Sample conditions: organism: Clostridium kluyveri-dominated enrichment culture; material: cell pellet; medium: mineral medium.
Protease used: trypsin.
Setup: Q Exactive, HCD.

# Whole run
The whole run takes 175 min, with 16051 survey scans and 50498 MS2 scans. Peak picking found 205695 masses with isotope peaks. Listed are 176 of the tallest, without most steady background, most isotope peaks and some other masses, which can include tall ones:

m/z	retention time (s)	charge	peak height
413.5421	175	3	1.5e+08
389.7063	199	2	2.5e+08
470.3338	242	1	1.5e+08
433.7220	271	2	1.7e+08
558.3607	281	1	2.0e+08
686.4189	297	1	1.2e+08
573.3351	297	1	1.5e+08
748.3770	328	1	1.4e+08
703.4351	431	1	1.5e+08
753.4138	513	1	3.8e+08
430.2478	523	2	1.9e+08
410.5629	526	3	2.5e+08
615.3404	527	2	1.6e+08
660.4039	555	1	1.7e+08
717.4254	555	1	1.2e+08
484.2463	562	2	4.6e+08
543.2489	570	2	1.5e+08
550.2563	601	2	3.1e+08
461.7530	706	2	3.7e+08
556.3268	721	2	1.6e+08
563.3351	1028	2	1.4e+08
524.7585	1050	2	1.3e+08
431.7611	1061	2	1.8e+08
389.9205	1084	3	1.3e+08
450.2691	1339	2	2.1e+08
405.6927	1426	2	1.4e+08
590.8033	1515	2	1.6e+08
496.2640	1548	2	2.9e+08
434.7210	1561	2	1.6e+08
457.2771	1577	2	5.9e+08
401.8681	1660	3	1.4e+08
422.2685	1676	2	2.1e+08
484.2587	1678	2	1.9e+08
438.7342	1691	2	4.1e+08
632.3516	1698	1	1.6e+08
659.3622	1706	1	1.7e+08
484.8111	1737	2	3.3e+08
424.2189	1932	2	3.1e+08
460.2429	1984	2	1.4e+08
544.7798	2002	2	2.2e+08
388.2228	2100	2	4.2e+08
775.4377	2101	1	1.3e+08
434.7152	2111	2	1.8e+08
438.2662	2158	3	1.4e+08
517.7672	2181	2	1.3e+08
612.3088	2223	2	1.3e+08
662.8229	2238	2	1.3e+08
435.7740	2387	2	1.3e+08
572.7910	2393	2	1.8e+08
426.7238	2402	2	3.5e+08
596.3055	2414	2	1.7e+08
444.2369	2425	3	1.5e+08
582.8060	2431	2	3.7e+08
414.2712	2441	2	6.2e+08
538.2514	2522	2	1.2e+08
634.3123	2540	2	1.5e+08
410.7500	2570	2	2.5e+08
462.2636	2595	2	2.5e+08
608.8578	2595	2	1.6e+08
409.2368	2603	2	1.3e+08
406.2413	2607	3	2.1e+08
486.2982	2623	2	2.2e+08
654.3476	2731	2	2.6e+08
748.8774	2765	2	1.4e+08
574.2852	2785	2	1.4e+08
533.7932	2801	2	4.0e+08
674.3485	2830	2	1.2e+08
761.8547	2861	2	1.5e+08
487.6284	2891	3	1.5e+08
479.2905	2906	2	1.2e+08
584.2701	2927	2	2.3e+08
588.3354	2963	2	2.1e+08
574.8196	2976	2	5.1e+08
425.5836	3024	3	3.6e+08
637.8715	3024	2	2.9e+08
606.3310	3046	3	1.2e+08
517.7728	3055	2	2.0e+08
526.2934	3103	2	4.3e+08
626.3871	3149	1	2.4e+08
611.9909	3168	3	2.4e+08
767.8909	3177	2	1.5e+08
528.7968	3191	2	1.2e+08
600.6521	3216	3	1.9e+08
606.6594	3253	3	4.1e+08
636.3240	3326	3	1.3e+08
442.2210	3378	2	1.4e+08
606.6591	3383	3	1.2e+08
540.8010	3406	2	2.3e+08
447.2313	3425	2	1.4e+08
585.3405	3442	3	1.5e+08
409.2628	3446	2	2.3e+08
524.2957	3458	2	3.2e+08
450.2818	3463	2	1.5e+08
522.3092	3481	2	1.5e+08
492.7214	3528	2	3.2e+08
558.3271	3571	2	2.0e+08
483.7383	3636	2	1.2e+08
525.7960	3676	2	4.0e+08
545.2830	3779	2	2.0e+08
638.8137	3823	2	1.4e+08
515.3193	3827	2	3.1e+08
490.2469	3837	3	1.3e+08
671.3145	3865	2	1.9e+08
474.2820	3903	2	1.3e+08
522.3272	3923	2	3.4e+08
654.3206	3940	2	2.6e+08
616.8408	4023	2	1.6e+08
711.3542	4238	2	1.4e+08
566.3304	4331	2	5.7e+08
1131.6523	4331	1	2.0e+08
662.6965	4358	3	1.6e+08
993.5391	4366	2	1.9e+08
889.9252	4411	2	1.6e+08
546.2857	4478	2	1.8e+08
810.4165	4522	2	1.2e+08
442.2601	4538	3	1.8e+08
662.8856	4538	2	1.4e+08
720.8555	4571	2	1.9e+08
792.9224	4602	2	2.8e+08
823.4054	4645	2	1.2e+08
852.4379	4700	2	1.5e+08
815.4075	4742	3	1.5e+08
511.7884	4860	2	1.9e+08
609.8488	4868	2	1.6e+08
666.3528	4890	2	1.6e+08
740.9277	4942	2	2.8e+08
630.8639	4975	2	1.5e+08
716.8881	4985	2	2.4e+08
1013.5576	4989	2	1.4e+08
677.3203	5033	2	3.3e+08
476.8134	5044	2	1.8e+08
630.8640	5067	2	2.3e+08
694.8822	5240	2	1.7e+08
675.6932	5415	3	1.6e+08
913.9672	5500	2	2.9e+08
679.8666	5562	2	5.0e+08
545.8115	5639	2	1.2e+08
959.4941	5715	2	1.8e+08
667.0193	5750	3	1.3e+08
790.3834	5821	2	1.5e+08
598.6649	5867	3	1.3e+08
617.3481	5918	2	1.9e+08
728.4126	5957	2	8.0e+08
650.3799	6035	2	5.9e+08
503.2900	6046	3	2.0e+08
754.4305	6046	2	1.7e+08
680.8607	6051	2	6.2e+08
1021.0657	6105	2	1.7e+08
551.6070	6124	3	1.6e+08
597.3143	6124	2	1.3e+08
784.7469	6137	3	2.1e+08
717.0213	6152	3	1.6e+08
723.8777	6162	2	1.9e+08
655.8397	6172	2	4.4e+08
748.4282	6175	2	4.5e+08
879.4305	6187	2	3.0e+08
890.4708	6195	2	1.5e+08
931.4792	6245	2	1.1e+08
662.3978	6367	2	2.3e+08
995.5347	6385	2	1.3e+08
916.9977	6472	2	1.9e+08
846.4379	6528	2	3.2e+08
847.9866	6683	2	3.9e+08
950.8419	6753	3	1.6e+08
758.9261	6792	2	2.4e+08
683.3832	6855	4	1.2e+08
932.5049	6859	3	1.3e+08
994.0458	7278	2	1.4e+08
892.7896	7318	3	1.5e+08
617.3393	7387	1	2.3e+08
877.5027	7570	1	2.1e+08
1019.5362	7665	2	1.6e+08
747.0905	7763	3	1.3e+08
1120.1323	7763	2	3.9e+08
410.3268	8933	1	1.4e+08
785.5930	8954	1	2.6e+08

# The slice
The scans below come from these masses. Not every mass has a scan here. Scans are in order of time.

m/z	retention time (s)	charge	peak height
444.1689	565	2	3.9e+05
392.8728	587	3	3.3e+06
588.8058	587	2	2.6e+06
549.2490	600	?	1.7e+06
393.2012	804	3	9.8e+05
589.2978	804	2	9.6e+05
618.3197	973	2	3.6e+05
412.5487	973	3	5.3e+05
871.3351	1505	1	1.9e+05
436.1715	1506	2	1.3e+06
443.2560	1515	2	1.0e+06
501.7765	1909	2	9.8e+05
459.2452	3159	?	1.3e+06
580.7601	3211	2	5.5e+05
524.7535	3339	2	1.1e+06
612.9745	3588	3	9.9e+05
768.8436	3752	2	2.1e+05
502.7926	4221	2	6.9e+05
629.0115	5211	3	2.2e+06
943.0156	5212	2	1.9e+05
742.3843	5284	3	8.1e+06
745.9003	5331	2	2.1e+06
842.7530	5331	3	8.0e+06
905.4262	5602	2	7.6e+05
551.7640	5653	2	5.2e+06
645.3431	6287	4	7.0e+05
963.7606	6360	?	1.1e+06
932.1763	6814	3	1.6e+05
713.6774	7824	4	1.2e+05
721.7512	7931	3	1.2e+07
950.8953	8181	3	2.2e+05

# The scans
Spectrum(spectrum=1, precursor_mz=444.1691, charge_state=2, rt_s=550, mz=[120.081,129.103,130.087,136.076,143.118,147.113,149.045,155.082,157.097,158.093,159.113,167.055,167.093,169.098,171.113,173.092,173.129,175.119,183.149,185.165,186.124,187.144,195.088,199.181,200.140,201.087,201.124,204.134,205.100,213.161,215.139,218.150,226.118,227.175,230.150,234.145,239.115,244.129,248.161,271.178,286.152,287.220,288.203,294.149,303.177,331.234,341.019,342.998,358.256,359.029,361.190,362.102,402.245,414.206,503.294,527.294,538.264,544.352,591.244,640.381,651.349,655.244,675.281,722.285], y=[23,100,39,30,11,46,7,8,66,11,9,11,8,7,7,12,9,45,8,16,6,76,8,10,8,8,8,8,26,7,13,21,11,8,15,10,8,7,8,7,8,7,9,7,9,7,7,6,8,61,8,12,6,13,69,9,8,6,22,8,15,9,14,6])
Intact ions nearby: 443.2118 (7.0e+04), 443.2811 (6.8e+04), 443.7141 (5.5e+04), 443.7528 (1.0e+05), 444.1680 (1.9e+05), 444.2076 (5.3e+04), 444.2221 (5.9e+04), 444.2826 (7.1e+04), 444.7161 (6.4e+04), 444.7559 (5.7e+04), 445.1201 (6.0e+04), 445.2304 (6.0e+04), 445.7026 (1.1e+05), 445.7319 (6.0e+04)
Best candidate: TMDDMM[+15.9949]K, 75%; alternatively TMDDM[+15.9949]MK, 10%
Positional isomers that this scan does not fully resolve.
Peak identities under the best match:
- y1-H2O, 129.103
- y1, 147.113
- y1-NH3, 130.087
- a2, 205.100
- y5-CH4SO, 591.244
- y2-CH4SO, 230.150
- y5, 655.244
- y3-CH4SO, 361.190
- y2, 294.149
- y6-CH4SO, 722.285

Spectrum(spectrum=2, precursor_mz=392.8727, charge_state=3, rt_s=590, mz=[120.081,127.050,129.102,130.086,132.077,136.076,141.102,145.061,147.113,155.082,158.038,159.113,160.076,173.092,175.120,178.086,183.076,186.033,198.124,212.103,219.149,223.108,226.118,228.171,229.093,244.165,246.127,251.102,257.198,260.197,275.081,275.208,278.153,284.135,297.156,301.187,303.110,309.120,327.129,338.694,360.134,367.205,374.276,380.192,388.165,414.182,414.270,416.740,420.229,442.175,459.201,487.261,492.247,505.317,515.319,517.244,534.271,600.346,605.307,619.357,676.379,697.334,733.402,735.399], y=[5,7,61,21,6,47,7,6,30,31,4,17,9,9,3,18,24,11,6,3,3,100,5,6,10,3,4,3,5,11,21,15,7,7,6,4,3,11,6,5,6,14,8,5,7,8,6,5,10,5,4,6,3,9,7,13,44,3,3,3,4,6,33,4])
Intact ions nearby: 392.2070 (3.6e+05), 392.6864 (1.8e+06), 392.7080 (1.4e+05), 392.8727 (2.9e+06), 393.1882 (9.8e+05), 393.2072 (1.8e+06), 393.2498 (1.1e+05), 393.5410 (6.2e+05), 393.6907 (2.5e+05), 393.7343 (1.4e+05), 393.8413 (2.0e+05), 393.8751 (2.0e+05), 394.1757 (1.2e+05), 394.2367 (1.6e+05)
Best candidate: EAGSVGGNMVKK, 99%
Peak identities:
- y1-H2O, 129.102
- y7, 733.402
- y1, 147.113
- b2-H2O, 183.076
- y1-NH3, 130.086
- y2, 275.208
- y7++, 367.205
- internal GGN, 229.093
- a2, 173.092
- y4, 505.317
- y3, 374.276
- b4-H2O, 327.129
- internal GGNM, 360.134
- y8++, 416.740
- y2-H2O, 257.198
- y6++, 338.694
- y6, 676.379
- internal GNM, 303.110
- y5, 619.357

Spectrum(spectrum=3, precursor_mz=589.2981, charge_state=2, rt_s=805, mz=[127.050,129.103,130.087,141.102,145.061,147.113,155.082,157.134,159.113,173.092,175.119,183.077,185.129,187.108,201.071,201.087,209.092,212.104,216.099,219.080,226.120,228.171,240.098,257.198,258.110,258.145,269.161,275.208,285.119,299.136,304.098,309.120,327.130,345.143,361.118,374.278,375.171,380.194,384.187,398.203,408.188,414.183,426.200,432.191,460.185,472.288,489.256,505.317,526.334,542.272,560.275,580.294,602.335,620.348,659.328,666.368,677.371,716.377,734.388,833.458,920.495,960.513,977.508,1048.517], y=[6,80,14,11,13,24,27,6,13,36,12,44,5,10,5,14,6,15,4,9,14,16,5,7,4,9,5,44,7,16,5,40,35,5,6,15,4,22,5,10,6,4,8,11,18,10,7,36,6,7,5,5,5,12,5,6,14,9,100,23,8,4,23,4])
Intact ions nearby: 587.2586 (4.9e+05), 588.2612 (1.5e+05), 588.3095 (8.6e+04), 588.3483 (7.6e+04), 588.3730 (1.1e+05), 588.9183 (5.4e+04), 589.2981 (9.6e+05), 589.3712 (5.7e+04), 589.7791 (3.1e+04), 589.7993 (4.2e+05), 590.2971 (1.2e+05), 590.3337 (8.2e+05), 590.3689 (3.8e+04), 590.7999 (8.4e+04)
Against scan 2, this peptide measures about 0.99 Da heavier. Recurring here: scan 2's y1, y2, y3 and y4. Moved by the same mass: that scan's y5 to 620.348, y6 to 677.371, y7 to 734.388.
Best candidate: EAGSVGGN[+0.9840]MVKK, 99%
Peak identities:
- y7, 734.388
- y1-H2O, 129.103
- b2-H2O, 183.077
- y2, 275.208
- y4, 505.317
- a2, 173.092
- b4-H2O, 327.130
- y1, 147.113
- y10, 977.508
- y8, 833.458
- internal VK, 228.171
- y3, 374.278
- y1-NH3, 130.087
- y6, 677.371
- b2, 201.087
- internal GS, 145.061
- internal SV-CO, 159.113
- y5, 620.348
- internal SV, 187.108
- y9, 920.495
- b5-H2O, 426.200
- y2-H2O, 257.198
- y10++, 489.256
- internal GGN[+0.9840]M, 361.118
- internal GS-H2O, 127.050
- b4, 345.143
- parent-H2O++, 580.294
- b3-H2O, 240.098
- internal GN[+0.9840]M, 304.098
- internal AGS, 216.099
- b3, 258.110

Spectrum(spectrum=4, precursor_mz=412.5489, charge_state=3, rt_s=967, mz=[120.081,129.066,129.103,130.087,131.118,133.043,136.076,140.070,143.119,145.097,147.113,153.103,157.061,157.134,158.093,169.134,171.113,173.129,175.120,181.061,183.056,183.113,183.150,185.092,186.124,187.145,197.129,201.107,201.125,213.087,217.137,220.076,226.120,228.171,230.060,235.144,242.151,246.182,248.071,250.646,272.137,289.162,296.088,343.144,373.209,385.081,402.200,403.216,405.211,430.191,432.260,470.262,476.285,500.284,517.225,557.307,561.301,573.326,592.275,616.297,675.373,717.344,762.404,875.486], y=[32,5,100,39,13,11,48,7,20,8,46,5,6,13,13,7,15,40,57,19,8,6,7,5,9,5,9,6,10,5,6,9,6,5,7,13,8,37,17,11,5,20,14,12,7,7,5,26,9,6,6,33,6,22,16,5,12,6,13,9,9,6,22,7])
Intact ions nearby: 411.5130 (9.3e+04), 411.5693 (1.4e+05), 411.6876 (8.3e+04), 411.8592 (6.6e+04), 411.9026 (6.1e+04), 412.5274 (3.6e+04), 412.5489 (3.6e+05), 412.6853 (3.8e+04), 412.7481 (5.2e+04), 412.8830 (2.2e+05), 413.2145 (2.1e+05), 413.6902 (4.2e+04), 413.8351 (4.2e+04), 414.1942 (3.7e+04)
Best candidate: IC[+57.0215]SISGKEDVK, 98%
Peak identities:
- y1-H2O, 129.103
- y1, 147.113
- y1-NH3, 130.087
- y2, 246.182
- y7, 762.404
- b3-H2O, 343.144
- C(cam) immonium, 133.043
- y6, 675.373
- y8, 875.486
- y2-H2O, 228.171

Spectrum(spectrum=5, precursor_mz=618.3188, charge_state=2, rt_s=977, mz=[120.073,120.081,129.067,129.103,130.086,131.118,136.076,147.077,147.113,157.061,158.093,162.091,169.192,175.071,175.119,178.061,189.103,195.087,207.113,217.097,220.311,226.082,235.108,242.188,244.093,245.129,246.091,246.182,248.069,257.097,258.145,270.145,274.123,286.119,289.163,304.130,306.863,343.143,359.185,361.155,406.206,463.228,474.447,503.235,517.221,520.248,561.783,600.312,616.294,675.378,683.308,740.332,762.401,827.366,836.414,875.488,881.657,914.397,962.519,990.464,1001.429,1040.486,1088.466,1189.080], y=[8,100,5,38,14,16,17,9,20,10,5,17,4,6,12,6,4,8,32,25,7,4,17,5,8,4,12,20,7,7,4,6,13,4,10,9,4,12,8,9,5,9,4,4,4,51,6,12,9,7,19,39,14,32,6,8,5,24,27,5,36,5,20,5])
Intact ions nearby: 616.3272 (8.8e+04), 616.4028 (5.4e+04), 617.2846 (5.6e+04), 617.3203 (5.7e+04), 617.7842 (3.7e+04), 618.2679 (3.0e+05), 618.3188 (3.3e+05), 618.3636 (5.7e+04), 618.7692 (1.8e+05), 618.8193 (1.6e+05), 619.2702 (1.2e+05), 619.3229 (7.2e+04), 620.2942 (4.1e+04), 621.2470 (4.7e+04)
The same neutral mass as scan 4, in a different charge state and at about the same time. The peaks in common include scan 4's y1, y2, y6, y7 and y8.
Best candidate: IC[+57.0215]SISGKEDVK, 99%
Peak identities:
- y1-H2O, 129.103
- y9, 962.519
- y2, 246.182
- y1, 147.113
- y7, 762.401
- y1-NH3, 130.086
- b2, 274.123
- b3-H2O, 343.143
- b3, 361.155
- y8, 875.488
- y6, 675.378
- y10++, 561.783
- b9, 990.464

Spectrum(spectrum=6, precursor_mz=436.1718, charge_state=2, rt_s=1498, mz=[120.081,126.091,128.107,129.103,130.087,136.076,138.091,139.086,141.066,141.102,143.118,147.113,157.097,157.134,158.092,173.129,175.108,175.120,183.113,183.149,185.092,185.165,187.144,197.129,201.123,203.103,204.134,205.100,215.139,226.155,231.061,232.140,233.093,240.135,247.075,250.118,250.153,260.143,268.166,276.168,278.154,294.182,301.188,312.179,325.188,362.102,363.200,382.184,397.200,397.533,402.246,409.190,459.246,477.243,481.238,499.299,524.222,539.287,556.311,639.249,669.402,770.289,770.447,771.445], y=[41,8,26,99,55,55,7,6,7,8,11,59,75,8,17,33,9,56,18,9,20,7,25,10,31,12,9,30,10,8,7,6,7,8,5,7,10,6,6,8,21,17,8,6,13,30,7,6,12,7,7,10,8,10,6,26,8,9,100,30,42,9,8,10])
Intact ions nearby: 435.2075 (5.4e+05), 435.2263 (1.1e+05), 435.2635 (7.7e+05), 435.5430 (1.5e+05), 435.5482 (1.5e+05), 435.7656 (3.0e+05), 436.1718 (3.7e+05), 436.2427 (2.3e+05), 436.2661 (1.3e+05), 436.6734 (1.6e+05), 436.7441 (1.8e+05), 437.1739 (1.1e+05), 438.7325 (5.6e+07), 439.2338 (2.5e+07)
Best candidate: TMDDMMK, 99%
Peak identities:
- y1-H2O, 129.103
- y1, 147.113
- y1-NH3, 130.087
- a2, 205.100
- y5, 639.249
- y2, 278.154
- y3, 409.190
- y6, 770.289
- y4, 524.222
- b2, 233.093
- y2-H2O, 260.143

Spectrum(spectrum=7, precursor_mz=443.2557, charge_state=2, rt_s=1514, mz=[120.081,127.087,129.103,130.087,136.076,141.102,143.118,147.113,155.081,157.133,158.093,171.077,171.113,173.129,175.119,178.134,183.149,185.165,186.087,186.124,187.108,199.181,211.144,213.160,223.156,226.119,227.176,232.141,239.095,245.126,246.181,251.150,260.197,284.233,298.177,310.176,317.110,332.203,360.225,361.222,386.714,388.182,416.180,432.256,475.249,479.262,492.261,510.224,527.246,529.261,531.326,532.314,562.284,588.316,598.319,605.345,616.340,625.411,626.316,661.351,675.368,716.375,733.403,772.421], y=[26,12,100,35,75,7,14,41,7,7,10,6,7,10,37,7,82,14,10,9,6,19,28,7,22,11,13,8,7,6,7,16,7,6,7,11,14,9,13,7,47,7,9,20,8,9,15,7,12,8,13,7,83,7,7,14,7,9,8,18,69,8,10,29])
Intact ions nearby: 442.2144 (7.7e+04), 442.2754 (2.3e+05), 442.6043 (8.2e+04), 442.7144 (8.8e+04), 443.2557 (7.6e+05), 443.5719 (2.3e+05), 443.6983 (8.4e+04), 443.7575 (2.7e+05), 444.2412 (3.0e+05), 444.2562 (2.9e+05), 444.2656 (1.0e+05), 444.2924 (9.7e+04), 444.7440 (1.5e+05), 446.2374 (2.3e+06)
Best candidate: IPLSDNVK, 99%
Peak identities:
- y1-H2O, 129.103
- y5, 562.284
- a2, 183.149
- y6, 675.368
- y7++, 386.714
- y1, 147.113
- y1-NH3, 130.087
- y7, 772.421
- b2, 211.144
- internal SDN, 317.110
- y3, 360.225
- internal PLSDN, 527.246
- internal SDNV, 416.180
- internal PLSDNV, 626.316
- y4, 475.249
- internal PLS, 298.177
- y2, 246.181

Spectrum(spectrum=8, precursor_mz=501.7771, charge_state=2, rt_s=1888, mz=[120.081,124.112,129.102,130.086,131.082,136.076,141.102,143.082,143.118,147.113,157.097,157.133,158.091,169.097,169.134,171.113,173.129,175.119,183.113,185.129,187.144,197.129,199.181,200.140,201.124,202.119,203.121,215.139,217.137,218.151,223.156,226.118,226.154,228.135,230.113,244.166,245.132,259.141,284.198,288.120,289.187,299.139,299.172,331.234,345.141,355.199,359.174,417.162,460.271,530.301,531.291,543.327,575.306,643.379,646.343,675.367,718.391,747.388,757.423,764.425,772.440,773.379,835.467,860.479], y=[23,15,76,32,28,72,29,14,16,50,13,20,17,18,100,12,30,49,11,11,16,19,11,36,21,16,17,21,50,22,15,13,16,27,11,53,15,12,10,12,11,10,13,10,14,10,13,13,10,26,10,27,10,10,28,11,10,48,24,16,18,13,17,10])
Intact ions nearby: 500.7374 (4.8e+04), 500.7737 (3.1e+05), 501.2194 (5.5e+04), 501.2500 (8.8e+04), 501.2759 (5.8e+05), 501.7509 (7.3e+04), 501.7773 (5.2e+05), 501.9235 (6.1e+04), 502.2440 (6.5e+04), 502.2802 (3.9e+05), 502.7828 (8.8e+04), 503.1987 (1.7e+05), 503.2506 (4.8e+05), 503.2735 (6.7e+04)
Best candidate: AAITADEIAK, 99%
Peak identities:
- y1-H2O, 129.102
- y1, 147.113
- y7, 747.388
- y2-H2O, 200.140
- y1-NH3, 130.086
- y6, 646.343
- y2, 218.151
- y2-NH3, 201.124
- b2, 143.082
- y4, 460.271
- y3, 331.234
- y8, 860.479
- y5, 575.306

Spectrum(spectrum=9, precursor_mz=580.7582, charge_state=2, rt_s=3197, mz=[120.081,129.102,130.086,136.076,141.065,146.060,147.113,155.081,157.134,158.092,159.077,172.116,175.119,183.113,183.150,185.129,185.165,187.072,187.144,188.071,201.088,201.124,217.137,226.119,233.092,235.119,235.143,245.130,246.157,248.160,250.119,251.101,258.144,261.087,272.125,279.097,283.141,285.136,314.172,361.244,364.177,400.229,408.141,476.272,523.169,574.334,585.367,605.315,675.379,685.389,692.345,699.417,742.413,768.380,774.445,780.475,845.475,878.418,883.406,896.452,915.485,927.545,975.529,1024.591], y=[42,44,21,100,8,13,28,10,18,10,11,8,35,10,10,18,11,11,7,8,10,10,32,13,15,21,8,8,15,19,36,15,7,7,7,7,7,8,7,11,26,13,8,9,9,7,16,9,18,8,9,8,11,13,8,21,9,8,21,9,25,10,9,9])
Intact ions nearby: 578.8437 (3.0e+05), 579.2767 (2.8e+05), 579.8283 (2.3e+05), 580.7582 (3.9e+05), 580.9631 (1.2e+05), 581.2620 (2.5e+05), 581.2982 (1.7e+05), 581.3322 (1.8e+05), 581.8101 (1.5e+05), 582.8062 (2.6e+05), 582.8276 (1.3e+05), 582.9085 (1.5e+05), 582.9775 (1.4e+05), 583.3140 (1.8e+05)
Best candidate: NYDYEDLTK, 99%
Peak identities:
- Y immonium, 136.076
- y1-H2O, 129.102
- a2, 250.119
- y1, 147.113
- y1-NH3, 130.086
- y7, 883.406
- y2, 248.160
- y6, 768.380
- y3, 361.244
- internal DYED, 523.169
- y5, 605.315
- y4, 476.272
- internal DYE, 408.141
- b2-NH3, 261.087

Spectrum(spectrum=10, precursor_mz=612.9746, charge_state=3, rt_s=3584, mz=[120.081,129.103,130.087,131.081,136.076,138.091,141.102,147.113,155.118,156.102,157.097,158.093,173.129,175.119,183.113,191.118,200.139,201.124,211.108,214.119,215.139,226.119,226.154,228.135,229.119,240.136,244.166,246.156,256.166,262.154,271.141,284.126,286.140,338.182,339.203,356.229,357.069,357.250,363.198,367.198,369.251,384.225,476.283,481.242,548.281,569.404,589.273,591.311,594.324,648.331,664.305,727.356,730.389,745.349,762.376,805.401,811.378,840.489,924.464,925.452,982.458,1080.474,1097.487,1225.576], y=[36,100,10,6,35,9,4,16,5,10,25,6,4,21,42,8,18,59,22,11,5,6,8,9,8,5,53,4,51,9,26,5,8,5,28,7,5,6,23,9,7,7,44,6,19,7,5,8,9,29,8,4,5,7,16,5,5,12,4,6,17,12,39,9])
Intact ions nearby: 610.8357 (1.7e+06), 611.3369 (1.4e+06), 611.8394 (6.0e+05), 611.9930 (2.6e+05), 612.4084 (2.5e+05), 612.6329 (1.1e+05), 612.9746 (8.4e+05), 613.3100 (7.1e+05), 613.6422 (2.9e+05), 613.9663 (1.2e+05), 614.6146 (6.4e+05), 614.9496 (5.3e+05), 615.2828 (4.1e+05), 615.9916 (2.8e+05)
Best candidate: EVGVNLKN[+0.9840]GYNGDLTSR, 98%
Peak identities:
- a2, 201.124
- internal VGV, 256.166
- y4, 476.283
- y10, 1097.487
- Y immonium, 136.076
- y6, 648.331
- internal GVN, 271.141
- y3, 363.198
- b2-H2O, 211.108
- y1, 175.119
- y9, 982.458
- y7, 762.376
- y2, 262.154
- b4-H2O, 367.198
- b6-H2O, 594.324
- y11, 1225.576
- b3, 286.140
- y5, 591.311
- b2, 229.119
- y7-NH3, 745.349
- internal GVNL, 384.225
- internal NLK, 356.229
- y1-NH3, 158.093
- b5-H2O, 481.242

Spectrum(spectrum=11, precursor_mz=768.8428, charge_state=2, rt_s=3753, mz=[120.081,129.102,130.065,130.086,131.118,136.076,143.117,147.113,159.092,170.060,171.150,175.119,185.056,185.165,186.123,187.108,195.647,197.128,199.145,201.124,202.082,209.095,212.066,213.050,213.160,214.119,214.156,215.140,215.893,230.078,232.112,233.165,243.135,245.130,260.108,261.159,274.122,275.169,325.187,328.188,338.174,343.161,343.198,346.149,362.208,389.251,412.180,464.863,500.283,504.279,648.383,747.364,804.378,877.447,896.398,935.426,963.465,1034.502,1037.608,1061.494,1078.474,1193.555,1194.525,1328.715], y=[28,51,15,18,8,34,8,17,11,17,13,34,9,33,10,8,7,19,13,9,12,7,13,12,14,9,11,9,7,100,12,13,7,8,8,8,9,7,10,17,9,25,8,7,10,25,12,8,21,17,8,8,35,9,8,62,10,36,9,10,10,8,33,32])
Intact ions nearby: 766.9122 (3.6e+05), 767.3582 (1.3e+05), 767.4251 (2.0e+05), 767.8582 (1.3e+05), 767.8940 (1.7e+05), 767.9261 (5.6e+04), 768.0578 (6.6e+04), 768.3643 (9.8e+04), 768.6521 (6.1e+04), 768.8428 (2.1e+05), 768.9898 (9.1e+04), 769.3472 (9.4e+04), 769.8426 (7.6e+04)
Best candidate: DNIC[+57.0215]VMGNEDTIR, 99%
Peak identities:
- b2, 230.078
- y8, 935.426
- y9, 1034.502
- y7, 804.378
- y1, 175.119
- y10, 1194.525
- b3, 343.161
- y3, 389.251
- y4, 504.279
- b2-H2O, 212.066
- a2, 202.082
- b2-NH3, 213.050
- y6, 747.364

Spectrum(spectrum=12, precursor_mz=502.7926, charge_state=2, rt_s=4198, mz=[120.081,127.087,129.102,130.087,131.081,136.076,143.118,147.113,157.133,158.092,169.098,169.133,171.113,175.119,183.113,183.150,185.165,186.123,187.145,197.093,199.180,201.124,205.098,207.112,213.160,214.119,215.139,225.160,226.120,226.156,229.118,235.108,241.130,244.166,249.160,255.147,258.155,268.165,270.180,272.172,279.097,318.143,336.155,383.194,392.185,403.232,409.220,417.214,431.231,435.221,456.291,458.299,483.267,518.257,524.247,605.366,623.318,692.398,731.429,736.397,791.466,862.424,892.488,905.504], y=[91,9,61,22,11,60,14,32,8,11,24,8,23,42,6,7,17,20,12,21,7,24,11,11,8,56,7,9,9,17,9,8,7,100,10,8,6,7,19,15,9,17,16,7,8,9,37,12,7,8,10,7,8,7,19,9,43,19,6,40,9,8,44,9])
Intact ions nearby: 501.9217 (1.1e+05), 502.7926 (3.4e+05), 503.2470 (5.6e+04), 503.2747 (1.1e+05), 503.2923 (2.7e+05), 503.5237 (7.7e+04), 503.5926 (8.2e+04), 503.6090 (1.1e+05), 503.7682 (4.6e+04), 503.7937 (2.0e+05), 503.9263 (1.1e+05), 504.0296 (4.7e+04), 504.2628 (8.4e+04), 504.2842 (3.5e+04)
Best candidate: VNVSFTIPK, 99%
Peak identities:
- y2, 244.166
- F immonium, 120.081
- y1-H2O, 129.102
- b2, 214.119
- y1, 147.113
- y1-NH3, 130.087
- b2-NH3, 197.093
- a2, 186.123
- y6, 692.398
- y2-H2O, 226.156
- internal SFT-H2O, 318.143
- internal SFT, 336.155
- y8, 905.504
- y5, 605.366
- y7, 791.466
- internal VSFT, 435.221
- y4, 458.299
- b4-NH3, 383.194

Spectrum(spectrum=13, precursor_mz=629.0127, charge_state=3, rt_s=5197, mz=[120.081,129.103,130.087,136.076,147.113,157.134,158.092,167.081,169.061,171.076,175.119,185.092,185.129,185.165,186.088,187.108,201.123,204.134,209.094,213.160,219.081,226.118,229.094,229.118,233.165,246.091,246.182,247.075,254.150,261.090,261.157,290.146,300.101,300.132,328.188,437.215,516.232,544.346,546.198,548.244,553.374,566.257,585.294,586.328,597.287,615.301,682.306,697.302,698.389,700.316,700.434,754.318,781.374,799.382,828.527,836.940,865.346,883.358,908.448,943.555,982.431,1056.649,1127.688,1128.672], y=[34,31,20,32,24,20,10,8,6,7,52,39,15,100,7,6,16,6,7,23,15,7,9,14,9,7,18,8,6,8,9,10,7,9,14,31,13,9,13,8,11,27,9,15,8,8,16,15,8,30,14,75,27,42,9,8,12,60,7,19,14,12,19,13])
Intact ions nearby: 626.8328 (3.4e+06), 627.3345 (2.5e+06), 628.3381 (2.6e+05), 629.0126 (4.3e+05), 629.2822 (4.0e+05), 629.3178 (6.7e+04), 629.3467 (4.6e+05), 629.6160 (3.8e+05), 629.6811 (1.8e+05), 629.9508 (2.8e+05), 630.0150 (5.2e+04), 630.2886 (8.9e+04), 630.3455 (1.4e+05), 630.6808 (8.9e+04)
Best candidate: IVDMNNAAIDKGVNALVK, 99%
Peak identities:
- a2, 185.165
- y1-H2O, 129.103
- y1, 147.113
- b2, 213.160
- y1-NH3, 130.087
- y9, 943.555
- y11, 1127.688
- y2, 246.182
- y7, 700.434
- b3, 328.188
- y10, 1056.649
- internal NNA, 300.132
- y5, 544.346
- y8, 828.527
- y16++, 836.940

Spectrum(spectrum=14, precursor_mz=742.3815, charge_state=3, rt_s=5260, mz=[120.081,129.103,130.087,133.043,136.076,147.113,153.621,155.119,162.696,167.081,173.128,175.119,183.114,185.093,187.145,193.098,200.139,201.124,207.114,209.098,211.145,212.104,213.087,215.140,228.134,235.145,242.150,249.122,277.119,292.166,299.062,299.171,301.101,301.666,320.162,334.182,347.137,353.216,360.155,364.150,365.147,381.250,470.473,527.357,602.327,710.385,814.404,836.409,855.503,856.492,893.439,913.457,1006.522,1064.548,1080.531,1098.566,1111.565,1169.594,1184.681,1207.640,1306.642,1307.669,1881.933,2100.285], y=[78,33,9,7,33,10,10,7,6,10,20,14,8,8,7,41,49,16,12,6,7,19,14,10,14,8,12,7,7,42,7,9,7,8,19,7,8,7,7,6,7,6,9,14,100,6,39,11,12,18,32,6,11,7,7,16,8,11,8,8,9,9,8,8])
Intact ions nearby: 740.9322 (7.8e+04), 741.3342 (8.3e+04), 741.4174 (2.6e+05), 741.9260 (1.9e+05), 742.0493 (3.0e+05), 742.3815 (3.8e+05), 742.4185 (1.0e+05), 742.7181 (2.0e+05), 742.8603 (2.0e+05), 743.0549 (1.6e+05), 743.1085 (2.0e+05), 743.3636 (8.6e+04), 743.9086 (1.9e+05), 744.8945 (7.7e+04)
Best candidate: LSFETLQVHAGQVPDPTTGAR with an M+1 precursor, 85%; alternatively another sequence or form, 15%
Peak identities:
- y6, 602.327
- F immonium, 120.081
- y8, 814.404
- a2, 173.128
- y11, 1098.566
- b2, 201.124
- y1, 175.119
- y12, 1169.594
- y13, 1306.642
- b2-H2O, 183.114
- y6++, 301.666
- y11-H2O, 1080.531
- internal SFE, 364.150

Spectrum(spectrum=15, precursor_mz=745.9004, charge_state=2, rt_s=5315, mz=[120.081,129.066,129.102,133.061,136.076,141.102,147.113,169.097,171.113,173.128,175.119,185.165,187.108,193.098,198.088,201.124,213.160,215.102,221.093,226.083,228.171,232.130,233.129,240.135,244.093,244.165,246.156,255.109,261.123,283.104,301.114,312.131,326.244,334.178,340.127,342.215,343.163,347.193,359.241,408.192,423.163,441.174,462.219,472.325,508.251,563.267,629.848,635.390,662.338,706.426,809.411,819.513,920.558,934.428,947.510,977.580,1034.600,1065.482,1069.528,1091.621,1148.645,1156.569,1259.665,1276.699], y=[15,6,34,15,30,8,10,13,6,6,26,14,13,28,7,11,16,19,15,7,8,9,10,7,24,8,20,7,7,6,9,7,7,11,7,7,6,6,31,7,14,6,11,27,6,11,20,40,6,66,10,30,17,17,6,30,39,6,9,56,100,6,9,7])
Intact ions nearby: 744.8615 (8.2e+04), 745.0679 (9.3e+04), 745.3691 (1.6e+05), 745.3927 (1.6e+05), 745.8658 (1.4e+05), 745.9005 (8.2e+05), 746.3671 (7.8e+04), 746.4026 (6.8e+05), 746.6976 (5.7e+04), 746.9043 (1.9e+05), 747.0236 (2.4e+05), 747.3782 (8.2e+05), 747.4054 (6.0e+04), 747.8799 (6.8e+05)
Best candidate: VDQGGGGTIAYILAR, 99%
Peak identities:
- y12, 1148.645
- y6, 706.426
- y11, 1091.621
- y5, 635.390
- y10, 1034.600
- y3, 359.241
- y9, 977.580
- y7, 819.513
- Y immonium, 136.076
- y4, 472.325
- y1, 175.119
- internal DQ, 244.093
- y13-H2O++, 629.848
- y2, 246.156
- b2, 215.102
- y8, 920.558
- a2, 187.108
- internal DQG, 301.114
- y13, 1276.699
- y3-NH3, 342.215
- b3, 343.163

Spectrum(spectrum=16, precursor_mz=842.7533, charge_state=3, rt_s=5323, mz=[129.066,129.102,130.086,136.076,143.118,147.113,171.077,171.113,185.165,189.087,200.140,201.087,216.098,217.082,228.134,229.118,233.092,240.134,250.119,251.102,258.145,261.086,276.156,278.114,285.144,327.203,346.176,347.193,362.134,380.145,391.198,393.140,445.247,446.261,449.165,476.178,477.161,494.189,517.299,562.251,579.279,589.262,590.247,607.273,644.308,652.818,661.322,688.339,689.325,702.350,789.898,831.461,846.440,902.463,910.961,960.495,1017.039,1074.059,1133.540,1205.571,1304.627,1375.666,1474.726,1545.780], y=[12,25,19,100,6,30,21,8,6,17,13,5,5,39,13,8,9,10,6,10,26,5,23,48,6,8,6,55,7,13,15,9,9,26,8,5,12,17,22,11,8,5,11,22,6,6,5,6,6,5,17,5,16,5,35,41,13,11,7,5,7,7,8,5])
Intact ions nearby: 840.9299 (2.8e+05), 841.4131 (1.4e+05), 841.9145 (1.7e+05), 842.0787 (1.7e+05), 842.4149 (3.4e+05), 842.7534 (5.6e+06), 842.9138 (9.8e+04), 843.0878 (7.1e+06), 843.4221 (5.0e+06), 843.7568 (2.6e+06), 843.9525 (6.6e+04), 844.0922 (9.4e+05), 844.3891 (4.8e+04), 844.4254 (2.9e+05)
Best candidate: TDYNLVELGGANRYETNVAVAEK, 99%
Peak identities:
- Y immonium, 136.076
- y3, 347.193
- internal YN, 278.114
- y9, 960.495
- b2, 217.082
- y17++, 910.961
- y1, 147.113
- y4, 446.261
- y2-H2O, 258.145
- y1-H2O, 129.102
- y2, 276.156
- y5, 517.299
- b5, 607.273
- y1-NH3, 130.086
- b4, 494.189
- y15++, 789.898
- a2, 189.087
- y16++, 846.440
- internal YNL, 391.198
- b3, 380.145
- internal NL-CO, 200.140
- y19++, 1017.039
- internal NL, 228.134
- b4-NH3, 477.161
- internal GA, 129.066
- y20++, 1074.059
- b5-NH3, 590.247
- internal DYN, 393.140
- a5, 579.279
- internal LG, 171.113
- internal VE, 229.118
- internal NLV, 327.203
- b11, 1133.540
- b3-H2O, 362.134
- internal YN-CO, 250.119
- internal LG-CO, 143.118
- internal AE, 201.087
- internal TN, 216.098
- b5-H2O, 589.262
- b4-H2O, 476.178
- y8, 831.461
- b13++, 702.350

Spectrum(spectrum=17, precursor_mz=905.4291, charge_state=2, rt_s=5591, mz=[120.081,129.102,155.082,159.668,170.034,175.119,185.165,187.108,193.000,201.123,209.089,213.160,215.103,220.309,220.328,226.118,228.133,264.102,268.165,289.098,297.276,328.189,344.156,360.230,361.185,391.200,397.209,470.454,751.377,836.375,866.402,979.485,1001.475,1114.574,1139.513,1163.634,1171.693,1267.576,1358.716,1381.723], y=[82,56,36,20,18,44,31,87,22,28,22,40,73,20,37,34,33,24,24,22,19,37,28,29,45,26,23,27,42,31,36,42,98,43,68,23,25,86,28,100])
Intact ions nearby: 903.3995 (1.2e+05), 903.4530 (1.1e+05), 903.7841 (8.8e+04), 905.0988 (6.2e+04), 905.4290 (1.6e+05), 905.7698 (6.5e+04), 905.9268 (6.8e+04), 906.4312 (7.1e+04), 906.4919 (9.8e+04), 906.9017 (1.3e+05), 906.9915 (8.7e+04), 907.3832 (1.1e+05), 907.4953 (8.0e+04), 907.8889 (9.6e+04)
Best candidate: DVLSQGAC[+57.0215]IDSFGVGER, 99%
Peak identities:
- a2, 187.108
- y12, 1267.576
- F immonium, 120.081
- b2, 215.103
- y10, 1139.513
- y3, 361.185
- y1, 175.119
- y7, 751.377
- y9, 979.485
- internal VL, 213.160
- b3, 328.189
- y8, 866.402
- internal VL-CO, 185.165
- internal LS, 201.123
- y3-NH3, 344.156
- internal SFGV, 391.200
- b4-H2O, 397.209
- internal GAC[+57.0215], 289.098

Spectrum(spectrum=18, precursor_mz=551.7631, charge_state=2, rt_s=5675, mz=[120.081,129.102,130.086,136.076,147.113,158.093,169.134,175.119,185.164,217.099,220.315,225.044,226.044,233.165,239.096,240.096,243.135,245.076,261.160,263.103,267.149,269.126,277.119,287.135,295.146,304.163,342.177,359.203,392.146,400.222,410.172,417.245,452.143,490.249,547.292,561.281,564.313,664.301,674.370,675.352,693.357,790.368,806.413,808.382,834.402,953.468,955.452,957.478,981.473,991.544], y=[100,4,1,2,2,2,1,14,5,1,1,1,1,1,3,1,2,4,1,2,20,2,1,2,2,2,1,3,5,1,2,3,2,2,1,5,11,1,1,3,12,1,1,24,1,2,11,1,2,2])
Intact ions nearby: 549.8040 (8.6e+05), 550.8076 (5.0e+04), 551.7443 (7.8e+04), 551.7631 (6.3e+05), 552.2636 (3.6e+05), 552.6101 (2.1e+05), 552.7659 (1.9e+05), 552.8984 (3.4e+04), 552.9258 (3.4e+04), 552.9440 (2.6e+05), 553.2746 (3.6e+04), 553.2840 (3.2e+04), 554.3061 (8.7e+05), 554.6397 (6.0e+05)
Best candidate: FFDEFLER, 99%
Peak identities:
- F immonium, 120.081
- y6, 808.382
- a2, 267.149
- y1, 175.119
- y5, 693.357
- y4, 564.313
- y7, 955.452
- internal FDE, 392.146
- internal DE, 245.076
- y3, 417.245
- y5-H2O, 675.352
- y1-NH3, 158.093
- y2, 304.163
- internal FD, 263.103
- b2, 295.146
- y2-NH3, 287.135
- b3, 410.172
- internal LE, 243.135
- internal FL, 261.160
- internal FL-CO, 233.165
- y4-NH3, 547.292
- y3-NH3, 400.222
- y6-H2O, 790.368
- internal EF, 277.119

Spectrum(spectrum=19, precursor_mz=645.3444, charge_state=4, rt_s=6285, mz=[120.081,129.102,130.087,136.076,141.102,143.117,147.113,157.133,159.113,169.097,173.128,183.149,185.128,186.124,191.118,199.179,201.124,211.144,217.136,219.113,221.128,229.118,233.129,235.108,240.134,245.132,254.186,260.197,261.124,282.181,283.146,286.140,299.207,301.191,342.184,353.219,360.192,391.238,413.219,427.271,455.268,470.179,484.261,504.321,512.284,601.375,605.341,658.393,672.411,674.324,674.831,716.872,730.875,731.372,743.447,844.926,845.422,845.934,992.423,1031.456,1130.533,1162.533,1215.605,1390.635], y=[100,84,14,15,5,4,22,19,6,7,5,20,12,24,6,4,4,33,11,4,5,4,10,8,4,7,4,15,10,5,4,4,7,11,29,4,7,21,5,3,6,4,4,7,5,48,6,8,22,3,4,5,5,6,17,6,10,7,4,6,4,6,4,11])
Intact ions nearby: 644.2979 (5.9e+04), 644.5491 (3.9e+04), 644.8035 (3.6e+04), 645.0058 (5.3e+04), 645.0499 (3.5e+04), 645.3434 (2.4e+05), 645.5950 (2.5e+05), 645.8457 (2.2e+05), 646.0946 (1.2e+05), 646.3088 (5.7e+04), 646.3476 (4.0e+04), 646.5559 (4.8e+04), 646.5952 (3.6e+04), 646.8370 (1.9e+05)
Best candidate: LGKPYVYTC[+57.0215]HAGLIDFAAPIMIK, 99%
Peak identities:
- F immonium, 120.081
- y1-H2O, 129.102
- y5, 601.375
- internal PI, 211.144
- internal PIM, 342.184
- internal GK, 186.124
- y1, 147.113
- y6, 672.411
- y3, 391.238
- internal PI-CO, 183.149
- y7, 743.447
- Y immonium, 136.076
- y2, 260.197
- y1-NH3, 130.087
- y5++, 301.191
- internal IM-CO, 217.136
- b15++ isotope, 845.422
- internal PY-CO, 233.129
- internal PY, 261.124
- b6, 658.393
- b3, 299.207
- y4, 504.321
- internal IM, 245.132
- internal AP, 169.097
- internal PYV, 360.192
- b13++ isotope, 731.372
- internal FA-CO, 191.118
- b15++, 844.926
- internal PIMI, 455.268
- b3-NH3, 282.181
- b13++, 730.875
- internal APIM, 413.219
- b3-H2O++, 141.102
- internal AAPI, 353.219
- internal FA, 219.113
- internal ID-CO, 201.124
- internal AAP, 240.134
- a2, 143.117
- internal ID, 229.118
- internal TC[+57.0215]HA, 470.179
- b12++ isotope, 674.831
- b12++, 674.324

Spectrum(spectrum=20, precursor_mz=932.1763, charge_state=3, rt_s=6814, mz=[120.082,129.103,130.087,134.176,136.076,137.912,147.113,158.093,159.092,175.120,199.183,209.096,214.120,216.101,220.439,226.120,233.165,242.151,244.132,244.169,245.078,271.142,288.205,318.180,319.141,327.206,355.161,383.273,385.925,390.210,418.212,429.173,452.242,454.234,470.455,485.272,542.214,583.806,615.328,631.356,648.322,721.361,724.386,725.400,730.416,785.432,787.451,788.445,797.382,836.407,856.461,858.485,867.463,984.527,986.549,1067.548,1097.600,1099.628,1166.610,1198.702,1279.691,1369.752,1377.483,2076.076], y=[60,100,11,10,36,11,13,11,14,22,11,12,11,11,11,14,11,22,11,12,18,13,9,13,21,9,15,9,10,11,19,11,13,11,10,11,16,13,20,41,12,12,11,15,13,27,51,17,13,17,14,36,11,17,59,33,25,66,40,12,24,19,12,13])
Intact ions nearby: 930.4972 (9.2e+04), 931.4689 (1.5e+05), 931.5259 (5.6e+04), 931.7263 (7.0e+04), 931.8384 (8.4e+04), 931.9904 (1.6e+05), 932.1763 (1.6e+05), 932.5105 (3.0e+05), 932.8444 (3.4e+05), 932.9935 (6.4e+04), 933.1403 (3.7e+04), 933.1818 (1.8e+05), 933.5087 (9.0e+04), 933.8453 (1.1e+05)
Best candidate: AGIKPEQVDEVIFGNVIQAGLGQSPAR with an M+1 precursor, 85%; alternatively another sequence or form, 15%
Peak identities:
- F immonium, 120.082
- b11, 1166.610
- b10, 1067.548
- y8, 785.432
- y11, 1097.600
- b12, 1279.691
- y1, 175.120
- b3, 242.151
- internal FGN, 319.141
- y6, 615.328
- internal FGNV, 418.212
- y10, 984.527
- internal PEQ, 355.161
- y9, 856.461
- b11++, 583.806
- y5-NH3++, 271.142
- b7, 724.386
- y1-NH3, 158.093
- internal PEQV, 454.234
- internal NVI, 327.206

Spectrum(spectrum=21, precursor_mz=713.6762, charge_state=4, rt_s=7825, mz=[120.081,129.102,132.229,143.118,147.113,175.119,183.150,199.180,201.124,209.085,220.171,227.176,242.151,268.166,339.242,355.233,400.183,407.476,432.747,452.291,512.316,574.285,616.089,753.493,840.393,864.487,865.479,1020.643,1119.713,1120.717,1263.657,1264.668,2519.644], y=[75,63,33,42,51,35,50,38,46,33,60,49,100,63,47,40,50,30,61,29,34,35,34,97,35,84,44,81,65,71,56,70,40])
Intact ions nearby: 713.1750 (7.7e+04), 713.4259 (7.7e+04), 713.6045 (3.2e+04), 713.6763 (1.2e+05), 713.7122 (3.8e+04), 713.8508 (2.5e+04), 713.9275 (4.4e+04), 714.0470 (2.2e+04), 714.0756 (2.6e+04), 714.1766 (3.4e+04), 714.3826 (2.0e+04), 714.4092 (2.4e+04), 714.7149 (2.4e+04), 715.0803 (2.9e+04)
Best candidate: KLIDIAVPLGVIAGLIPSTNPTSTAIFK with an M+2 precursor, 60%; alternatively another sequence or form, 40%
Peak identities:
- internal IAG, 242.151
- b7, 753.493
- y8, 864.487
- b10, 1020.643
- F immonium, 120.081
- b11 isotope, 1120.717
- y12 isotope, 1264.668
- b11, 1119.713
- y1-H2O, 129.102
- internal AVP, 268.166
- y8++, 432.747
- y12, 1263.657
- y1, 147.113
- internal PSTN, 400.183
- internal IAGL, 355.233
- b4-H2O, 452.291

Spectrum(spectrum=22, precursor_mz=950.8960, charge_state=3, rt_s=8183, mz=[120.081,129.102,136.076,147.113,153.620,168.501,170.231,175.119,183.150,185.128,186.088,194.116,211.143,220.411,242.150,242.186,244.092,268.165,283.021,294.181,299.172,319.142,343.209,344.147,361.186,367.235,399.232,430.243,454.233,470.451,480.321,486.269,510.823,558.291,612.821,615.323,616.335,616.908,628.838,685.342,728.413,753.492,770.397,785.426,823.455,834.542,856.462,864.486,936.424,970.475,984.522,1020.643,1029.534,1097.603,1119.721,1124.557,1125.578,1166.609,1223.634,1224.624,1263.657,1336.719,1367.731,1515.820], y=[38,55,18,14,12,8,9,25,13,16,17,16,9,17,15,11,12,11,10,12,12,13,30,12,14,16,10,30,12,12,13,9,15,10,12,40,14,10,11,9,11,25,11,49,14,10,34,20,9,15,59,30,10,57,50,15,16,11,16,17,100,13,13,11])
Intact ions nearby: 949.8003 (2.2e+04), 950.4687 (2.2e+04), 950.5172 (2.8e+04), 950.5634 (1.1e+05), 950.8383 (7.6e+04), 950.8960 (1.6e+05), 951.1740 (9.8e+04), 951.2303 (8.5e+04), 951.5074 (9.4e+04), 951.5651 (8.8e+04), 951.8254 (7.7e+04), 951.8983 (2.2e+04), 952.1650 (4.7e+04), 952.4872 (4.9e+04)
Best candidate: KLIDIAVPLGVIAGLIPSTNPTSTAIFK with an M+1 precursor, 90%
Peak identities:
- y12, 1263.657
- y1-H2O, 129.102
- b11, 1119.721
- F immonium, 120.081
- b10, 1020.643
- b7, 753.492
- y8, 864.486
- internal VPLG, 367.235
- internal IAG, 242.150
- b10++, 510.823
- y1, 147.113
- internal PLGVI, 480.321
- y2, 294.181
- y11, 1166.609
- b2, 242.186
- internal AVP, 268.165
- b12++, 616.908

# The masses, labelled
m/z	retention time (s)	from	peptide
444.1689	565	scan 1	TMDDMM[+15.9949]K (site uncertain)
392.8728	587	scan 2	EAGSVGGNMVKK
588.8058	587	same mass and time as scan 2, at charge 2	EAGSVGGNMVKK
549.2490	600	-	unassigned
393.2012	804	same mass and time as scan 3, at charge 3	EAGSVGGN[+0.9840]MVKK
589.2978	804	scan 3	EAGSVGGN[+0.9840]MVKK
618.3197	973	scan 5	IC[+57.0215]SISGKEDVK
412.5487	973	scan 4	IC[+57.0215]SISGKEDVK
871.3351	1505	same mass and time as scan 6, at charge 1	TMDDMMK
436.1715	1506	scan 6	TMDDMMK
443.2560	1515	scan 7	IPLSDNVK
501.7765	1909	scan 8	AAITADEIAK
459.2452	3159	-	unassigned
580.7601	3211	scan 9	NYDYEDLTK
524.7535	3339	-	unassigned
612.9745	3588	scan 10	EVGVNLKN[+0.9840]GYNGDLTSR
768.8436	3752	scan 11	DNIC[+57.0215]VMGNEDTIR
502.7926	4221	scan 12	VNVSFTIPK
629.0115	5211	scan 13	IVDMNNAAIDKGVNALVK
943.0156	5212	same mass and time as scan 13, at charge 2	IVDMNNAAIDKGVNALVK
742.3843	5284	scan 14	LSFETLQVHAGQVPDPTTGAR with an M+1 precursor
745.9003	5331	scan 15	VDQGGGGTIAYILAR
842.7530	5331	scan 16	TDYNLVELGGANRYETNVAVAEK
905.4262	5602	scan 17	DVLSQGAC[+57.0215]IDSFGVGER
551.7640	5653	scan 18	FFDEFLER
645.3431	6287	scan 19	LGKPYVYTC[+57.0215]HAGLIDFAAPIMIK
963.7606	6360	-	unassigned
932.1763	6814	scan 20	AGIKPEQVDEVIFGNVIQAGLGQSPAR with an M+1 precursor
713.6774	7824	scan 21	KLIDIAVPLGVIAGLIPSTNPTSTAIFK with an M+2 precursor (uncertain)
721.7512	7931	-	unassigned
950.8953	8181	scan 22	KLIDIAVPLGVIAGLIPSTNPTSTAIFK with an M+1 precursor